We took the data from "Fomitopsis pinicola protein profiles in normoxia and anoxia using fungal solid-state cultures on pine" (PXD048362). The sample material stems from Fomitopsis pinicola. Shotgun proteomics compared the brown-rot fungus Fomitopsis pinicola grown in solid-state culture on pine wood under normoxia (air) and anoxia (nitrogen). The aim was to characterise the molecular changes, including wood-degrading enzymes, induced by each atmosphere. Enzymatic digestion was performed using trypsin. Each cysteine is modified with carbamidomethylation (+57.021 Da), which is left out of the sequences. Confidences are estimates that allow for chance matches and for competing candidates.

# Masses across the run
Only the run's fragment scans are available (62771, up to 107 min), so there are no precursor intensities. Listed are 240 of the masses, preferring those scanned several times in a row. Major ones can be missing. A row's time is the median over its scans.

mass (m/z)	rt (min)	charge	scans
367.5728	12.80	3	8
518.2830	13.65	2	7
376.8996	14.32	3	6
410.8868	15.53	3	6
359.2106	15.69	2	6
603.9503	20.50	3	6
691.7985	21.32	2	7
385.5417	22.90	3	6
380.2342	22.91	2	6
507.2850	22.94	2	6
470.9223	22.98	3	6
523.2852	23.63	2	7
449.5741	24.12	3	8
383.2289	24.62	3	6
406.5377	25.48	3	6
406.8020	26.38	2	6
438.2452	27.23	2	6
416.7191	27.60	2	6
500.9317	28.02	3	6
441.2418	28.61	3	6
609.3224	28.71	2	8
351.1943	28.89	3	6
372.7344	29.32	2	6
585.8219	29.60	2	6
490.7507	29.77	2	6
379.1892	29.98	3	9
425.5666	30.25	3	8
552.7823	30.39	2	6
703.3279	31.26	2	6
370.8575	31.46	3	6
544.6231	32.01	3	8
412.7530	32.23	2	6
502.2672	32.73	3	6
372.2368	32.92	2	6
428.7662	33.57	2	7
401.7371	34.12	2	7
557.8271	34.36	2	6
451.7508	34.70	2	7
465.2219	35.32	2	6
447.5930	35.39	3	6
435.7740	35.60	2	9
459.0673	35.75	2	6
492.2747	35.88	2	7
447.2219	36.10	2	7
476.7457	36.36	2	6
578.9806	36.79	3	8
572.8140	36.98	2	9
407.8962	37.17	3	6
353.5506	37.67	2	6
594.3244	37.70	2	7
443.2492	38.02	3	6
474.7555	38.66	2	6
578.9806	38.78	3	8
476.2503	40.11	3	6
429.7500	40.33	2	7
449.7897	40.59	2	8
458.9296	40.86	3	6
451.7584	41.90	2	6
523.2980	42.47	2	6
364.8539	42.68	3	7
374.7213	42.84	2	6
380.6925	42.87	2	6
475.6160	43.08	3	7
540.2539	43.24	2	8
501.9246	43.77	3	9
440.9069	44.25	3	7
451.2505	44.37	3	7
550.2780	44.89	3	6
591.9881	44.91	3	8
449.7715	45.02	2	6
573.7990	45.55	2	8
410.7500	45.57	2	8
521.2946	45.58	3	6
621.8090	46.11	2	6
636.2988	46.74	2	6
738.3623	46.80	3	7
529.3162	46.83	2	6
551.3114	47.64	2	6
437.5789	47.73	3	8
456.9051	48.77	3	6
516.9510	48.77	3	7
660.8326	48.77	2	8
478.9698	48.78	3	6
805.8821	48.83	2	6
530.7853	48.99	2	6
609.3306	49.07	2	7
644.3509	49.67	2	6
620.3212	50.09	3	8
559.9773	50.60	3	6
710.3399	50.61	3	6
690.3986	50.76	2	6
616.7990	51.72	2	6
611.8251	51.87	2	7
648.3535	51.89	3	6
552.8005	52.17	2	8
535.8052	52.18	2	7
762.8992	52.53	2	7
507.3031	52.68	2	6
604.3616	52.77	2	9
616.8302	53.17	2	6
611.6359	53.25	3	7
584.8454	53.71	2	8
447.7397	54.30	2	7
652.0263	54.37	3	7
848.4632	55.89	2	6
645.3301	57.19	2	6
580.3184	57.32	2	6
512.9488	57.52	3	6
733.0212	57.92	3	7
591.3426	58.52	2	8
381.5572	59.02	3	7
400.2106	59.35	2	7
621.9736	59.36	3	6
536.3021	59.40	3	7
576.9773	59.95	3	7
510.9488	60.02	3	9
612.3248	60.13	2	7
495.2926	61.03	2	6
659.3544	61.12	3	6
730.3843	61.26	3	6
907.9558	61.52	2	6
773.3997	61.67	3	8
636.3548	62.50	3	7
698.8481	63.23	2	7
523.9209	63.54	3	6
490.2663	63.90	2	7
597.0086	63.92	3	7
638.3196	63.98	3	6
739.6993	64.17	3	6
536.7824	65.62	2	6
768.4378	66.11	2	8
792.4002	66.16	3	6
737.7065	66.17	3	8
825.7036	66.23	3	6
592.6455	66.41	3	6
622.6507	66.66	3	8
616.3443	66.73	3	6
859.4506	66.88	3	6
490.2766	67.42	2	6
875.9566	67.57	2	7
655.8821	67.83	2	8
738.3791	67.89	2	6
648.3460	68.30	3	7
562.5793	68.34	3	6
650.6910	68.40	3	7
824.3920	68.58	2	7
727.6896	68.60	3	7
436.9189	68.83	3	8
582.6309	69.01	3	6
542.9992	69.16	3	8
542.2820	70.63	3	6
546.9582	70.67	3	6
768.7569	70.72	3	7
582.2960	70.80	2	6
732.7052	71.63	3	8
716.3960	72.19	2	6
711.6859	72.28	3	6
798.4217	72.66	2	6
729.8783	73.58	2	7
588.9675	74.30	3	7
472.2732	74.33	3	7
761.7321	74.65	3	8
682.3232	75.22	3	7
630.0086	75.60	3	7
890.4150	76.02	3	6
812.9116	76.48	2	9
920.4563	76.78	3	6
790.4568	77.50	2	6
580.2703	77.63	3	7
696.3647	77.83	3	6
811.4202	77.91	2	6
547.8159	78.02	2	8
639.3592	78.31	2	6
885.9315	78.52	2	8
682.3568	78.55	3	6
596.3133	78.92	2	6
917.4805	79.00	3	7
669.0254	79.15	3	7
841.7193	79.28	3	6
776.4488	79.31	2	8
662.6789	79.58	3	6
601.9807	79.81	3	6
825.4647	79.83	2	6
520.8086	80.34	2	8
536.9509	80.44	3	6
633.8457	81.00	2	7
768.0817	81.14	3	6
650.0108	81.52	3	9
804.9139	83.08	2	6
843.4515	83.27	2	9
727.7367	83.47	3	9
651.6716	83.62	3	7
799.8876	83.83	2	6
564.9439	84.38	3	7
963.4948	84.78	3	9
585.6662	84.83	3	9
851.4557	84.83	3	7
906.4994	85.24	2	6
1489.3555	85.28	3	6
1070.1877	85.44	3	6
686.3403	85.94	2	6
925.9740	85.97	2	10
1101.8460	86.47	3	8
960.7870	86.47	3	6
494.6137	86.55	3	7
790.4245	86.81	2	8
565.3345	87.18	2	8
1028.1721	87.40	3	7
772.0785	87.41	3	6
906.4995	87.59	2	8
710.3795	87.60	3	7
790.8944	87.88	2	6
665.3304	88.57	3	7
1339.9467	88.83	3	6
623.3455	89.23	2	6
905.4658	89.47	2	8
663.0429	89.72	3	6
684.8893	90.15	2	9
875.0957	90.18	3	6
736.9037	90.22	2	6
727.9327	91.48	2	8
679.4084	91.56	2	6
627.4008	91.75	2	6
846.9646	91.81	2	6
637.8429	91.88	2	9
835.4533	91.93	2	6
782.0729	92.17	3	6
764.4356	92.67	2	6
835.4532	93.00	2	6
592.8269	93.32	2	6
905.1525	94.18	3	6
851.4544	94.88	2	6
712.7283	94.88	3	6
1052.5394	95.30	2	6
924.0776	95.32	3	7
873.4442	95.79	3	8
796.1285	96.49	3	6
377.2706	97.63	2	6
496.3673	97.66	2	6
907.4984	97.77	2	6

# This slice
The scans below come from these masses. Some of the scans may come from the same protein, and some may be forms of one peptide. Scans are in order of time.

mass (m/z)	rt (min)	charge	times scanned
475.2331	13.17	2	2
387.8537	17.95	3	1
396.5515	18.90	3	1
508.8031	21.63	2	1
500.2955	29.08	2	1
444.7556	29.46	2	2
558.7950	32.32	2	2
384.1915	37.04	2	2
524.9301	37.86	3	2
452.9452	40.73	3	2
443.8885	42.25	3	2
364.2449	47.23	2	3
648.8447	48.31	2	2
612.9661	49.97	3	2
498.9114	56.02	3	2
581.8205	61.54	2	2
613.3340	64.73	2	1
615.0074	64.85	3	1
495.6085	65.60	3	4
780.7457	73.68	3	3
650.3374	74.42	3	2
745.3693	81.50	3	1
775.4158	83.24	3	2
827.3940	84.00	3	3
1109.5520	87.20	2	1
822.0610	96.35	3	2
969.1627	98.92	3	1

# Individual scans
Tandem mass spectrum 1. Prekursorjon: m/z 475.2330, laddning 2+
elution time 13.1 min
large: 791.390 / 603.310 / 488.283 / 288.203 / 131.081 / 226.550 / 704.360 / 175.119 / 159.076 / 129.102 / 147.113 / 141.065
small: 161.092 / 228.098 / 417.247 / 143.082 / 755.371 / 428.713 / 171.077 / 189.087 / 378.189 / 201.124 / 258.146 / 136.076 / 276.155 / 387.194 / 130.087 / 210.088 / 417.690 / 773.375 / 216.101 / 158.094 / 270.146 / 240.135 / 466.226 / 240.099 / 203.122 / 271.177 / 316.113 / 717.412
Peak labels: y1 175.119, y2 288.203, y3 417.247, y4 488.283, y5 603.310, y6 704.360, y7 791.390, b2 159.076, y1-NH3 158.094, y2-NH3 271.177, y7-H2O 773.375, y7-H2O++ 387.194, b2-H2O 141.065, b3-H2O 228.098, a2 131.081, prec-H2O++ 466.226, internal TS-CO 161.092, internal TS-H2O 171.077, internal TS 189.087, internal DAE 316.113
Candidate: GTSTDAEIR 99%
Source protein: Mitochondrial carrier (FOMPIDRAFT_1036649, S8FH32, Fomitopsis schrenkii)

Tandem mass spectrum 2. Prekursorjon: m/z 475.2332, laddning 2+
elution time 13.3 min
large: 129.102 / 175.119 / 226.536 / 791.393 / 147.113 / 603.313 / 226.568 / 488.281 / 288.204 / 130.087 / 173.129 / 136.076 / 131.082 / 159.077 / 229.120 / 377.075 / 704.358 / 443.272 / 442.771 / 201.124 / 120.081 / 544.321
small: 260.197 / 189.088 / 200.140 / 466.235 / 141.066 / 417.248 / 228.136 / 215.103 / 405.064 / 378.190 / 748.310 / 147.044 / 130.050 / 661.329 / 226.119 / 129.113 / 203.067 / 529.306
Same precursor as scan 1 and at about the same time. Recurring here: that scan's b2, y1, y2, y3, y4, y5, y6 and y7.
Peak labels: y1 175.119, y2 288.204, y3 417.248, y4 488.281, y5 603.313, y6 704.358, y7 791.393, b2 159.077, b2-H2O 141.066, a2 131.082, immonium R 129.113
Candidate: GTSTDAEIR 99%
Source protein: Mitochondrial carrier (FOMPIDRAFT_1036649, S8FH32, Fomitopsis schrenkii)

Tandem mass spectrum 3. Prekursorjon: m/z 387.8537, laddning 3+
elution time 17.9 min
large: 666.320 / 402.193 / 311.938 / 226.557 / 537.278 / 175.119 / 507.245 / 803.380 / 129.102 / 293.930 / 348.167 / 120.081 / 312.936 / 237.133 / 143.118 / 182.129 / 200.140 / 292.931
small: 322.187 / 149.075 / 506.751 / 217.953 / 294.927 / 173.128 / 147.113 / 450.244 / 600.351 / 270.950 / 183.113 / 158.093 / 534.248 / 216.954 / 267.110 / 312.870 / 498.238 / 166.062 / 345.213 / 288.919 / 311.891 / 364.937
Peak labels: y1 175.119, y2 322.187, y3 450.244, y4 537.278, y5 666.320, y6 803.380, y6++ 402.193, y1-NH3 158.093, y8-H2O++ 506.751, y8-NH3++ 507.245, internal VH 237.133, internal HE 267.110, immonium F 120.081
Candidate: MQVHESQFR 99%
Source protein: Mitochondrial carrier (FOMPIDRAFT_1036649, S8FH32, Fomitopsis schrenkii)

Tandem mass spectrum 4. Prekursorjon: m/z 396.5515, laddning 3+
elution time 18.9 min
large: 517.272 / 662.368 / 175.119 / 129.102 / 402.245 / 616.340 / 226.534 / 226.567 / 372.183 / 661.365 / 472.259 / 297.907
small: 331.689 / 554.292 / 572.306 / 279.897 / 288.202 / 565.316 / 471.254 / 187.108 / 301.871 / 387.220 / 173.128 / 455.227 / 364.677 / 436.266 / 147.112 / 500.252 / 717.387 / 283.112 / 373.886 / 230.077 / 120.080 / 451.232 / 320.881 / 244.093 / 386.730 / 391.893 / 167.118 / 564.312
Peak labels: y1 175.119, y2 288.202, y3 402.245, y4 517.272, y5 616.340, y6 717.387, b3 372.183, b4 471.254, b5 572.306, b5-H2O 554.292
Candidate: KNEVTVDNIR 99%
Source protein: RNA helicase (FOMPIDRAFT_1029640, S8E9E5, Fomitopsis schrenkii)

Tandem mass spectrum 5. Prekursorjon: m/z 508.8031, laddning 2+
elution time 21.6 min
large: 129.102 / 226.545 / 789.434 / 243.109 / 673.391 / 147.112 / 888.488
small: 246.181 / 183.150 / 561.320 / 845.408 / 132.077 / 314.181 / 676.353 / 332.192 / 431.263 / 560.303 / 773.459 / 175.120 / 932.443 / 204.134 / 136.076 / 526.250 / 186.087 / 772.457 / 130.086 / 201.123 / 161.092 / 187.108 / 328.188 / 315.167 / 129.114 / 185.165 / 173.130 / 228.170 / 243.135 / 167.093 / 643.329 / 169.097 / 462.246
Peak labels: y1 147.112, y2 246.181, y5 561.320, y6 676.353, y7 789.434, b2 228.170, y1-H2O 129.102, y1-NH3 130.086, internal VID 328.188
Candidate: KVIDVSEVK 99%
Source protein: RNA helicase (FOMPIDRAFT_1029640, S8E9E5, Fomitopsis schrenkii)
Likely also present: GGQVLEVQGK/2 at m/z 507.78, with y2 204.134, b3 243.109, y3 332.192, y4 431.263, y5 560.303, y6 673.391, y7 772.457

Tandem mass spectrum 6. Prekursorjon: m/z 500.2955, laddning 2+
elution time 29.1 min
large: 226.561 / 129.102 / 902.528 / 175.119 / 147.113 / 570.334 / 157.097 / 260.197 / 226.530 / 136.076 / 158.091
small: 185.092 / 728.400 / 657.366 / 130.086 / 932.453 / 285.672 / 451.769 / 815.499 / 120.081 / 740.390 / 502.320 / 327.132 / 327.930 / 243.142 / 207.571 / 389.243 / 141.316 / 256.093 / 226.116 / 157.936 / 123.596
Peak labels: y1 147.113, y2 260.197, y3 389.243, y4 502.320, y7 815.499, y8 902.528, y8++ 451.769, b2 185.092, b7 740.390, y1-H2O 129.102, y1-NH3 130.086, a2 157.097
Candidate: PSANKIELK 99%
Source protein: RNA helicase (FOMPIDRAFT_1029640, S8E9E5, Fomitopsis schrenkii)

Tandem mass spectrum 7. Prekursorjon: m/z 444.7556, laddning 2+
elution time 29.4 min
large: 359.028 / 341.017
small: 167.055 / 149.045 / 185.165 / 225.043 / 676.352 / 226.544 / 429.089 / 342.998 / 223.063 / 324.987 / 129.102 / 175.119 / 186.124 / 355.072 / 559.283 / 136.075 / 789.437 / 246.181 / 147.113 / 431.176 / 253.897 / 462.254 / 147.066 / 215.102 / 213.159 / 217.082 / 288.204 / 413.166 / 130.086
Compared with scan 5, the neutral mass is about 128.09 Da lighter. The peaks in common include scan 5's y1, y2, y6 and y7.
Peak labels: y1 147.113, y2 246.181, y4 462.254, y6 676.352, y7 789.437, b2 213.159, y1-H2O 129.102, y1-NH3 130.086, a2 185.165
Candidate: VIDVSEVK 90%
Source protein: RNA helicase (FOMPIDRAFT_1029640, S8E9E5, Fomitopsis schrenkii)

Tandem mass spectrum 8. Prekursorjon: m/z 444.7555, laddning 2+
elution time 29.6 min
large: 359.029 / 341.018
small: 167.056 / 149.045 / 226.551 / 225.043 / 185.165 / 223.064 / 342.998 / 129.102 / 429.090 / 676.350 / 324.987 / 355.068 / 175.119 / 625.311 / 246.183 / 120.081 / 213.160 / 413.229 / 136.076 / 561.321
The same precursor as scan 7 and at about the same time. Recurring here: that scan's b2, y2 and y6.
Peak labels: y2 246.183, y5 561.321, y6 676.350, b2 213.160, y1-H2O 129.102, b6-H2O 625.311, a2 185.165
Candidate: VIDVSEVK 90%
Source protein: RNA helicase (FOMPIDRAFT_1029640, S8E9E5, Fomitopsis schrenkii)

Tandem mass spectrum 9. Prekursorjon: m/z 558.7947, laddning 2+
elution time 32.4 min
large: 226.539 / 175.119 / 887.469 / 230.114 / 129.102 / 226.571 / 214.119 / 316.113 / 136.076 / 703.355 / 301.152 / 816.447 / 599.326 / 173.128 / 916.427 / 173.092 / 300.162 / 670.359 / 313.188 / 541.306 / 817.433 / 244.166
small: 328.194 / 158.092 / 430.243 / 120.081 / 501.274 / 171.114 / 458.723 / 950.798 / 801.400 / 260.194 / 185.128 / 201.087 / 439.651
Peak labels: y1 175.119, y4 430.243, y6 703.355, y7 816.447, y8 887.469, b2 230.114, b3 301.152, y1-NH3 158.092, internal QAI 313.188
Candidate: TQAICLAPSR 99%
Source protein: RNA helicase (FOMPIDRAFT_1029640, S8E9E5, Fomitopsis schrenkii)

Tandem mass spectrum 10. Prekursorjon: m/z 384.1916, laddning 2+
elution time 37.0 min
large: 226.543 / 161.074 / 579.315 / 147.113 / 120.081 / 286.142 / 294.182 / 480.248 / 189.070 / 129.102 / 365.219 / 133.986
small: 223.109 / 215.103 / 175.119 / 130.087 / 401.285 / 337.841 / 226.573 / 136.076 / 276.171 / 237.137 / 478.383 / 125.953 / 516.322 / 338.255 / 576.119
Peak labels: y1 147.113, y2 294.182, y3 365.219, y4 480.248, y5 579.315, b2 189.070, y1-H2O 129.102, y1-NH3 130.087, y2-H2O 276.171, a2 161.074, internal VD 215.103, internal VDA 286.142, immonium F 120.081
Candidate: GMVDAFK 99%
Source protein: Mitochondrial carrier (FOMPIDRAFT_1036649, S8FH32, Fomitopsis schrenkii)

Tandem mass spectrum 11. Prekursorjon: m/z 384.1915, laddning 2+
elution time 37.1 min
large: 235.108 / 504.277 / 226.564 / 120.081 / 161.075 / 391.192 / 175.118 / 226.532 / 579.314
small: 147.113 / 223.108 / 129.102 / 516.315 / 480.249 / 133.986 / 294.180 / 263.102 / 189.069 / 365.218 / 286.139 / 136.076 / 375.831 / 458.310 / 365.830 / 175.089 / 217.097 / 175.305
Same precursor as scan 10 and at about the same time. Recurring here: scan 10's b2, y1, y2, y3, y4 and y5.
Peak labels: y1 147.113, y2 294.180, y3 365.218, y4 480.249, y5 579.314, b2 189.069, y1-H2O 129.102, a2 161.075, internal VDA 286.139, immonium F 120.081
Candidate: GMVDAFK 99%
Source protein: Mitochondrial carrier (FOMPIDRAFT_1036649, S8FH32, Fomitopsis schrenkii)

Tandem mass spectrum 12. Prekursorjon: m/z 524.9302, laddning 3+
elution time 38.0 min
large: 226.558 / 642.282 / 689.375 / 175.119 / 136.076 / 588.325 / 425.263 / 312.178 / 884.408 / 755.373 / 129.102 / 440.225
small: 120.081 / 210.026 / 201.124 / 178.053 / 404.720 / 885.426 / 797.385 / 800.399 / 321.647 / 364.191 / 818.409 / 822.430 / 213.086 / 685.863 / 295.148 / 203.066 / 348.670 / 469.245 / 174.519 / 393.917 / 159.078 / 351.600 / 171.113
Peak labels: y1 175.119, y2 312.178, y3 425.263, y4 588.325, y5 689.375, y6 818.409, y11++ 685.863, b2 203.066, b6 642.282, b6++ 321.647, b7 755.373, b8 884.408, y2-NH3 295.148, y6-H2O 800.399, internal PD 213.086, internal DARP 440.225, immonium Y 136.076
Candidate: SDARPDIETYIHR 99%
Source protein: RNA helicase (FOMPIDRAFT_1029640, S8E9E5, Fomitopsis schrenkii)

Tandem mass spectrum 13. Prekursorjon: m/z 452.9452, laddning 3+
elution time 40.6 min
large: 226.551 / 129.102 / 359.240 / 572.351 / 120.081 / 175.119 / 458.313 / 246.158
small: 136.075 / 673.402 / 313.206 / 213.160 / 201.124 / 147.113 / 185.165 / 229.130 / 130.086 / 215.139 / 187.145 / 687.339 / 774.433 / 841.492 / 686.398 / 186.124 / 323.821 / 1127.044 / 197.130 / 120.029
Peak labels: y1 175.119, y2 246.158, y3 359.240, y4 458.313, y5 572.351, y6 673.402, y2-NH3 229.130
Candidate: EKVLITTNVIAR 98%
Source protein: RNA helicase (FOMPIDRAFT_1029640, S8E9E5, Fomitopsis schrenkii)

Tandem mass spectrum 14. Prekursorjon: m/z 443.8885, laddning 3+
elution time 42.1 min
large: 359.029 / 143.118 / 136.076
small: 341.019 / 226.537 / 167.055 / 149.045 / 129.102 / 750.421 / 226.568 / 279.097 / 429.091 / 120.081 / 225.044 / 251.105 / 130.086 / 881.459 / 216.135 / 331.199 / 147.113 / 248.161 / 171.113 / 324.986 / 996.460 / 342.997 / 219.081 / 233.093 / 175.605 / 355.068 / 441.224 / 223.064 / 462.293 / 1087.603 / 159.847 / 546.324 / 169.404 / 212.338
Peak labels: y1 147.113, y3 331.199, y5 546.324, y7 750.421, y8 881.459, y8++ 441.224, b2 171.113, y1-H2O 129.102, y1-NH3 130.086, y2-H2O 216.135, a2 143.118, immonium F 120.081, immonium Y 136.076
Candidate: GIYDMGFSKPSK 99%
Source protein: RNA helicase (FOMPIDRAFT_1029640, S8E9E5, Fomitopsis schrenkii)

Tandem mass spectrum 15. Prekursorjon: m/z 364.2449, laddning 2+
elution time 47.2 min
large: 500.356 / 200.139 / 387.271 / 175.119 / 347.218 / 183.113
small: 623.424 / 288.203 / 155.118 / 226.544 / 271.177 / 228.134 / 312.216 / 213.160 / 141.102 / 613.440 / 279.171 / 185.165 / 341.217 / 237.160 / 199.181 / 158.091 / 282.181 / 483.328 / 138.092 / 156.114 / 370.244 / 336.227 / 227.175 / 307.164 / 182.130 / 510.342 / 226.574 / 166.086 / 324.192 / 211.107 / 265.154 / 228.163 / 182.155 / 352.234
Peak labels: no ion series assigned
Candidate: none found

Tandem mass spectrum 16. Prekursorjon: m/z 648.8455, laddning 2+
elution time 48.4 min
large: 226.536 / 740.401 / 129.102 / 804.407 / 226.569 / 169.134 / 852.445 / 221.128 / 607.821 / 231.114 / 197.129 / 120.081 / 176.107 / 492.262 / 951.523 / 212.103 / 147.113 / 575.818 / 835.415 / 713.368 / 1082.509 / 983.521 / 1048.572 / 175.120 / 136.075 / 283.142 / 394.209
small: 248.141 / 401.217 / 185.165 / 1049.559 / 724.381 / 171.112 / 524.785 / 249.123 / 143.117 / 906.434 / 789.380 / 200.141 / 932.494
Peak labels: y1 147.113, y6 724.381, y7 852.445, y8 951.523, y9 1048.572, y9++ 524.785, b2 249.123, y1-H2O 129.102, y7-NH3 835.415, b2-H2O 231.114, a2 221.128, immonium F 120.081, immonium Y 136.075
Candidate: FTPVQTEYAIK 99%
Source protein: RNA helicase (FOMPIDRAFT_1029640, S8E9E5, Fomitopsis schrenkii)

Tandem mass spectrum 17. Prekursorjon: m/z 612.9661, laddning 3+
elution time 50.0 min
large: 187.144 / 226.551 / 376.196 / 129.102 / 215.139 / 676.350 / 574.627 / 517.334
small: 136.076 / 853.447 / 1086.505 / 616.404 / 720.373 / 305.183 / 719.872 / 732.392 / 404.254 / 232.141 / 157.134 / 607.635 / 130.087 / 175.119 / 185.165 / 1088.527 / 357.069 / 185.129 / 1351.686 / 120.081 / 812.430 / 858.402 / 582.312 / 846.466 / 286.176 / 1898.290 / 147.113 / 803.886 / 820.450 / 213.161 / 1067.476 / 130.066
Peak labels: y1 175.119, y2 232.141, y6++ 376.196, y10++ 582.312, y15+++ 574.627, b8 858.402, b10 1086.505, immonium F 120.081
Candidate: DASERDAIIDSFREGR 90%
Source protein: RNA helicase (FOMPIDRAFT_1029640, S8E9E5, Fomitopsis schrenkii)

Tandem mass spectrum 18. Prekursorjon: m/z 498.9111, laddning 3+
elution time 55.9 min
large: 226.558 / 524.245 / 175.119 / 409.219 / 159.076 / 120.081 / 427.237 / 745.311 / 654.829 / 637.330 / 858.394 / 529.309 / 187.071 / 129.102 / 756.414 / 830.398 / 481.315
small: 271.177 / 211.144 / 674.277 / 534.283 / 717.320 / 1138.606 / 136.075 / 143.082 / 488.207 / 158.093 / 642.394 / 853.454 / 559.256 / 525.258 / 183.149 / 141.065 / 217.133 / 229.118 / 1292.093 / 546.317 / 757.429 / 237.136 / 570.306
Peak labels: y1 175.119, y3 409.219, y4 524.245, y5 637.330, y11++ 654.829, b2 187.071, b6 674.277, b7 745.311, b8 858.394, y1-NH3 158.093, a2 159.076, a7 717.320, a8 830.398, internal ID 229.118, internal SERD 488.207, immonium F 120.081
Candidate: DASERDAIIDSFR 99%
Source protein: RNA helicase (FOMPIDRAFT_1029640, S8E9E5, Fomitopsis schrenkii)

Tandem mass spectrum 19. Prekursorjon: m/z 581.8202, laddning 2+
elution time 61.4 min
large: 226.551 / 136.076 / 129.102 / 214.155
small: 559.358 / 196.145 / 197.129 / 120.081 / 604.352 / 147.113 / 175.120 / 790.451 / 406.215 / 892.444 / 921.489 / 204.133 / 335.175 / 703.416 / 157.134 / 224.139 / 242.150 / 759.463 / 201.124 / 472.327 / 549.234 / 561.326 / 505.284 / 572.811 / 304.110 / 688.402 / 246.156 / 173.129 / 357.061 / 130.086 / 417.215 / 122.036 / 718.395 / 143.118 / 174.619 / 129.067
Peak labels: y1 147.113, y2 204.133, y3 335.175, y4 406.215, y5 505.284, y6 604.352, y7 703.416, y8 790.451, y9 921.489, b2 242.150, y1-H2O 129.102, y1-NH3 130.086, b2-H2O 224.139, a2 214.155, prec-H2O++ 572.811, internal MSVV 417.215
Candidate: QIMSVVVAMGK 99%
Source protein: RNA helicase (FOMPIDRAFT_1029640, S8E9E5, Fomitopsis schrenkii)

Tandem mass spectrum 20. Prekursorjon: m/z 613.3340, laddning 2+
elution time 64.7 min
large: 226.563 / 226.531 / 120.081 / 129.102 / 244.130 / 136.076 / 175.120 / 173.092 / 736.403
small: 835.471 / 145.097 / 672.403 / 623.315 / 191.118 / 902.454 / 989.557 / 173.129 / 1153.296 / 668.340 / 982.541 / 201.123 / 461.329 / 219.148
Peak labels: y1 175.120, y5 623.315, y6 736.403, y7 835.471, y8 982.541, b2 173.092, b3 244.130, y6-CH4SO 672.403, a2 145.097, immonium F 120.081
Candidate: TAAFVLTM(ox)LSR 99%
Source protein: RNA helicase (FOMPIDRAFT_1029640, S8E9E5, Fomitopsis schrenkii)

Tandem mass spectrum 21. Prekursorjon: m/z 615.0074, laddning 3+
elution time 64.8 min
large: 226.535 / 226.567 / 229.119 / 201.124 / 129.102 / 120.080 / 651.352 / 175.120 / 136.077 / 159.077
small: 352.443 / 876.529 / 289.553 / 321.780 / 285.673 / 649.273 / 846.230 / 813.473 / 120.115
Peak labels: no ion series assigned
Candidate: no peptide assigned

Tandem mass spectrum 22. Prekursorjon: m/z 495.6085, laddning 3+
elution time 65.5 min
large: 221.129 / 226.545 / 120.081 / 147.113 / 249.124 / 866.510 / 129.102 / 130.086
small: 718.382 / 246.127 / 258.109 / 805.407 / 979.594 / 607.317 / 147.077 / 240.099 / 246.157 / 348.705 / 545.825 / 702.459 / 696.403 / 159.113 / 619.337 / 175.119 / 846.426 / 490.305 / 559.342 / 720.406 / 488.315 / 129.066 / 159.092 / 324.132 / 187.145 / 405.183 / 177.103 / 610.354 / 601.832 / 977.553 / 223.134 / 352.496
Peak labels: y1 147.113, y3++ 187.145, y4 488.315, y5 559.342, y6 696.403, y6++ 348.705, y8 866.510, y9 979.594, y9++ 490.305, b2 249.124, y1-H2O 129.102, y1-NH3 130.086, a2 221.129, internal EQ-H2O 240.099, internal EQ 258.109, internal HAD 324.132, immonium F 120.081
Candidate: TFEQLGLHADLLK 99%
Source protein: RNA helicase (FOMPIDRAFT_1029640, S8E9E5, Fomitopsis schrenkii)

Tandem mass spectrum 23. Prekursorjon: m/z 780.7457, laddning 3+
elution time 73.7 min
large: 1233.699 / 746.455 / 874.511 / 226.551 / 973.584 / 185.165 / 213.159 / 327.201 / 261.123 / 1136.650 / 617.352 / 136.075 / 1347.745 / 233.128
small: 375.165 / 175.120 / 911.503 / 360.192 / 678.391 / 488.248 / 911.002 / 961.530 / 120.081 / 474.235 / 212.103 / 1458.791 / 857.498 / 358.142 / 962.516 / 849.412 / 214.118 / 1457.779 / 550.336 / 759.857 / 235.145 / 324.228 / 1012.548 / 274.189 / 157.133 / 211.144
Peak labels: y9 849.412, y15++ 759.857, a2 157.133
Candidate: ALPLLLSNPPTNM(ox)IGQSQSGTGK 60% / something unlisted 40%
Source protein: RNA helicase (FOMPIDRAFT_1029640, S8E9E5, Fomitopsis schrenkii), if the peptide is right
Likely also present: LVNPYVQPVLYVR/2 at m/z 780.45, with y1 175.120, b2 213.159, y2 274.189, b3 327.201, y4 550.336, y6 746.455, y7 874.511, b8 911.503, y8 973.584, y9 1136.650, y10 1233.699, y11 1347.745

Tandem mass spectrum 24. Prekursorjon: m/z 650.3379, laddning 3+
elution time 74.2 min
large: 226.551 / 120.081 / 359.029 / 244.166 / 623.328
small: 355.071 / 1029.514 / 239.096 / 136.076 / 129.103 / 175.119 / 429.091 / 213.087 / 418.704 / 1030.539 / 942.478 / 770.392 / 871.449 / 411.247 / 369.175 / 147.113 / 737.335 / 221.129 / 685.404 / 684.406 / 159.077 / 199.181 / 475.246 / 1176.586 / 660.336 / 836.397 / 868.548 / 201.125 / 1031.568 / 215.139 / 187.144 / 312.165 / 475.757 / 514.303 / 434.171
Peak labels: y1 175.119, y3 411.247, y5 623.328, y5++ 312.165, y6 770.392, y7 871.449, y8 942.478, y9 1029.514, y10 1176.586, b2 159.077, b4 434.171, b6 660.336, immonium F 120.081
Candidate: TGM(ox)QIILFSATFPDHVR 99%
Source protein: RNA helicase (FOMPIDRAFT_1029640, S8E9E5, Fomitopsis schrenkii)

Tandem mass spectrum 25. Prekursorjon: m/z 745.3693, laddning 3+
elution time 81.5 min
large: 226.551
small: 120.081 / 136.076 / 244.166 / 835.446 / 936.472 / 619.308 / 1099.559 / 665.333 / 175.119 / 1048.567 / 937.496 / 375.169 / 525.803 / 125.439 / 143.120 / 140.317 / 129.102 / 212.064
Peak labels: y1 175.119, y6 665.333, y8 835.446, y9 936.472, y10 1099.559, b3 375.169, internal PSAVYT 619.308, immonium F 120.081, immonium Y 136.076
Candidate: M(ox)QVFATSPSAVYTGIGNAFTR 90%
Source protein: Mitochondrial carrier (FOMPIDRAFT_1036649, S8FH32, Fomitopsis schrenkii)

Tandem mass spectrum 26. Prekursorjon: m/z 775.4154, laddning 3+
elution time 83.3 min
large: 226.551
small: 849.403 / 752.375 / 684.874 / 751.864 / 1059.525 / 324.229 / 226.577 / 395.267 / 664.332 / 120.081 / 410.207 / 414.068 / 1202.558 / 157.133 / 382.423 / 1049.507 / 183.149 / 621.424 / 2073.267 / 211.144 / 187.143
Peak labels: y7 664.332, y9 849.403, y15++ 751.864, b4 395.267, b6 621.424, a2 157.133
Candidate: ALPLLLSNPPTNMIGQSQSGTGK 60% / something unlisted 40%
Source protein: RNA helicase (FOMPIDRAFT_1029640, S8E9E5, Fomitopsis schrenkii), if the peptide is right

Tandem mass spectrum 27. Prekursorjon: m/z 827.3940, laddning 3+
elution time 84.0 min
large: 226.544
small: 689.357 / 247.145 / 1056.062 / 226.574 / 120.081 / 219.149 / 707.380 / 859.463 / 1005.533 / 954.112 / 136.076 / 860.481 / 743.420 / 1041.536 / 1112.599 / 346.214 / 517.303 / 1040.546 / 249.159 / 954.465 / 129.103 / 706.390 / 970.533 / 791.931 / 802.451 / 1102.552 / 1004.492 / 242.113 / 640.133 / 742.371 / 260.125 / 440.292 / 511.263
Peak labels: y4 517.303, y6 689.357, y7 802.451, y8 859.463, y10 1102.552, b2 247.145, b3 346.214, a2 219.149, immonium F 120.081
Candidate: VFVLDEADNM(ox)LDQDGLGDQTLR 90%
Source protein: RNA helicase (FOMPIDRAFT_1029640, S8E9E5, Fomitopsis schrenkii)

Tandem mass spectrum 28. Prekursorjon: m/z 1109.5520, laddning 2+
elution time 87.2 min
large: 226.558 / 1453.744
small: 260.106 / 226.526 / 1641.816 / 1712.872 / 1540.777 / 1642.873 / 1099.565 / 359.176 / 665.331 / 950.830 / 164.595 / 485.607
Compared with scan 25, the neutral mass is about 16.00 Da lighter. Shared peaks include that scan's y6 and y10. Moved by the same mass: that scan's b3 to 359.176.
Peak labels: y6 665.331, y10 1099.565, y14 1453.744, y15 1540.777, y16 1641.816, y17 1712.872, b2 260.106, b3 359.176
Candidate: MQVFATSPSAVYTGIGNAFTR 90%
Source protein: Mitochondrial carrier (FOMPIDRAFT_1036649, S8FH32, Fomitopsis schrenkii)

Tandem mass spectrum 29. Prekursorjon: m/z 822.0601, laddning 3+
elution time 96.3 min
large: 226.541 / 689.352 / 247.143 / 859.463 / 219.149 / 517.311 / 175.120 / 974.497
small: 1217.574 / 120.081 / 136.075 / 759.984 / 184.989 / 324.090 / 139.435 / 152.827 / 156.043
Compared with scan 27, the neutral mass is about 16.00 Da lighter. The peaks in common include scan 27's b2, y4, y6 and y8.
Peak labels: y1 175.120, y4 517.311, y6 689.352, y8 859.463, y9 974.497, y11 1217.574, b2 247.143, a2 219.149, immonium F 120.081
Candidate: VFVLDEADNMLDQDGLGDQTLR 90%
Source protein: RNA helicase (FOMPIDRAFT_1029640, S8E9E5, Fomitopsis schrenkii)

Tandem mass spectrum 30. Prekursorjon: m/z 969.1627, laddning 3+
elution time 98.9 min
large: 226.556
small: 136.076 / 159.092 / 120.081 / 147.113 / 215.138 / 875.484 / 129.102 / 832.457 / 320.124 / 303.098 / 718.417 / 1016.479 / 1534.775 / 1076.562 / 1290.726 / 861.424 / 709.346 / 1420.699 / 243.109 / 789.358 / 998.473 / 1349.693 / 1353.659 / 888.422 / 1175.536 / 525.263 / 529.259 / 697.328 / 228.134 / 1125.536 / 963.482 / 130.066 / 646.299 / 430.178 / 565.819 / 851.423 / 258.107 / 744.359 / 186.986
Peak labels: y1 147.113, y6 718.417, y7 832.457, y8 963.482, y9 1076.562, y12 1349.693, y13 1420.699, b2 243.109, y1-H2O 129.102, b6-NH3 697.328, immonium F 120.081, immonium W 159.092
Candidate: NQWLATSLAGASATIASDALMNPFDVIK 60% / NQWIATSLAGASATIASDALMNPFDVIK 30%
I/L variants: identical fragment masses.
Source protein: Mitochondrial carrier (FOMPIDRAFT_1036649, S8FH32, Fomitopsis schrenkii)

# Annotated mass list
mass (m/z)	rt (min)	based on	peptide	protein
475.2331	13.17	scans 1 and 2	GTSTDAEIR	Mitochondrial carrier (S8FH32)
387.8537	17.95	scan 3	MQVHESQFR	Mitochondrial carrier (S8FH32)
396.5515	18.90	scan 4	KNEVTVDNIR	RNA helicase (S8E9E5)
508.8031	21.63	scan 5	KVIDVSEVK	RNA helicase (S8E9E5)
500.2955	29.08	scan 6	PSANKIELK	RNA helicase (S8E9E5)
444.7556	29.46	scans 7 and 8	VIDVSEVK	RNA helicase (S8E9E5)
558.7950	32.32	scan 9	TQAICLAPSR	RNA helicase (S8E9E5)
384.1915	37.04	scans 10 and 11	GMVDAFK	Mitochondrial carrier (S8FH32)
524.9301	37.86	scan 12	SDARPDIETYIHR	RNA helicase (S8E9E5)
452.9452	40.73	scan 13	EKVLITTNVIAR	RNA helicase (S8E9E5)
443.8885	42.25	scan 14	GIYDMGFSKPSK	RNA helicase (S8E9E5)
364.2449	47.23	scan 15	unassigned	-
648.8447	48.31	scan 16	FTPVQTEYAIK	RNA helicase (S8E9E5)
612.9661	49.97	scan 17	DASERDAIIDSFREGR	RNA helicase (S8E9E5)
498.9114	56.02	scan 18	DASERDAIIDSFR	RNA helicase (S8E9E5)
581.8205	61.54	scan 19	QIMSVVVAMGK	RNA helicase (S8E9E5)
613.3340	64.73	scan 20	TAAFVLTM(ox)LSR	RNA helicase (S8E9E5)
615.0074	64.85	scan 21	unassigned	-
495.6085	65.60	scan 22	TFEQLGLHADLLK	RNA helicase (S8E9E5)
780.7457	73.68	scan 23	ALPLLLSNPPTNM(ox)IGQSQSGTGK (uncertain)	RNA helicase (S8E9E5), if the peptide is right
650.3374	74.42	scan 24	TGM(ox)QIILFSATFPDHVR	RNA helicase (S8E9E5)
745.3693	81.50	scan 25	M(ox)QVFATSPSAVYTGIGNAFTR	Mitochondrial carrier (S8FH32)
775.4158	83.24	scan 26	ALPLLLSNPPTNMIGQSQSGTGK (uncertain)	RNA helicase (S8E9E5), if the peptide is right
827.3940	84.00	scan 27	VFVLDEADNM(ox)LDQDGLGDQTLR	RNA helicase (S8E9E5)
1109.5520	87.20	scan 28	MQVFATSPSAVYTGIGNAFTR	Mitochondrial carrier (S8FH32)
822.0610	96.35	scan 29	VFVLDEADNMLDQDGLGDQTLR	RNA helicase (S8E9E5)
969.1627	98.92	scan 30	NQWLATSLAGASATIASDALMNPFDVIK (I or L uncertain)	Mitochondrial carrier (S8FH32)

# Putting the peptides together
- Scans 1, 2, 3, 10, 11, 25, 28 and 30: 5 peptides of Mitochondrial carrier (FOMPIDRAFT_1036649, S8FH32, Fomitopsis schrenkii). These scans cover residues 46-66, 114-141, 144-152, 239-247 and 251-257 of its 300 residues.
- Scans 4, 5, 6, 7, 8, 9, 12, 13, 14, 16, 17, 18, 19, 20, 22, 24, 27 and 29: 16 peptides of RNA helicase (FOMPIDRAFT_1029640, S8E9E5, Fomitopsis schrenkii). These scans cover residues 101-125, 153-163, 171-180, 185-206, 235-265, 273-289, 297-315, 375-402 and 430-442 of its 499 residues. Scans 23 and 26 may belong here too.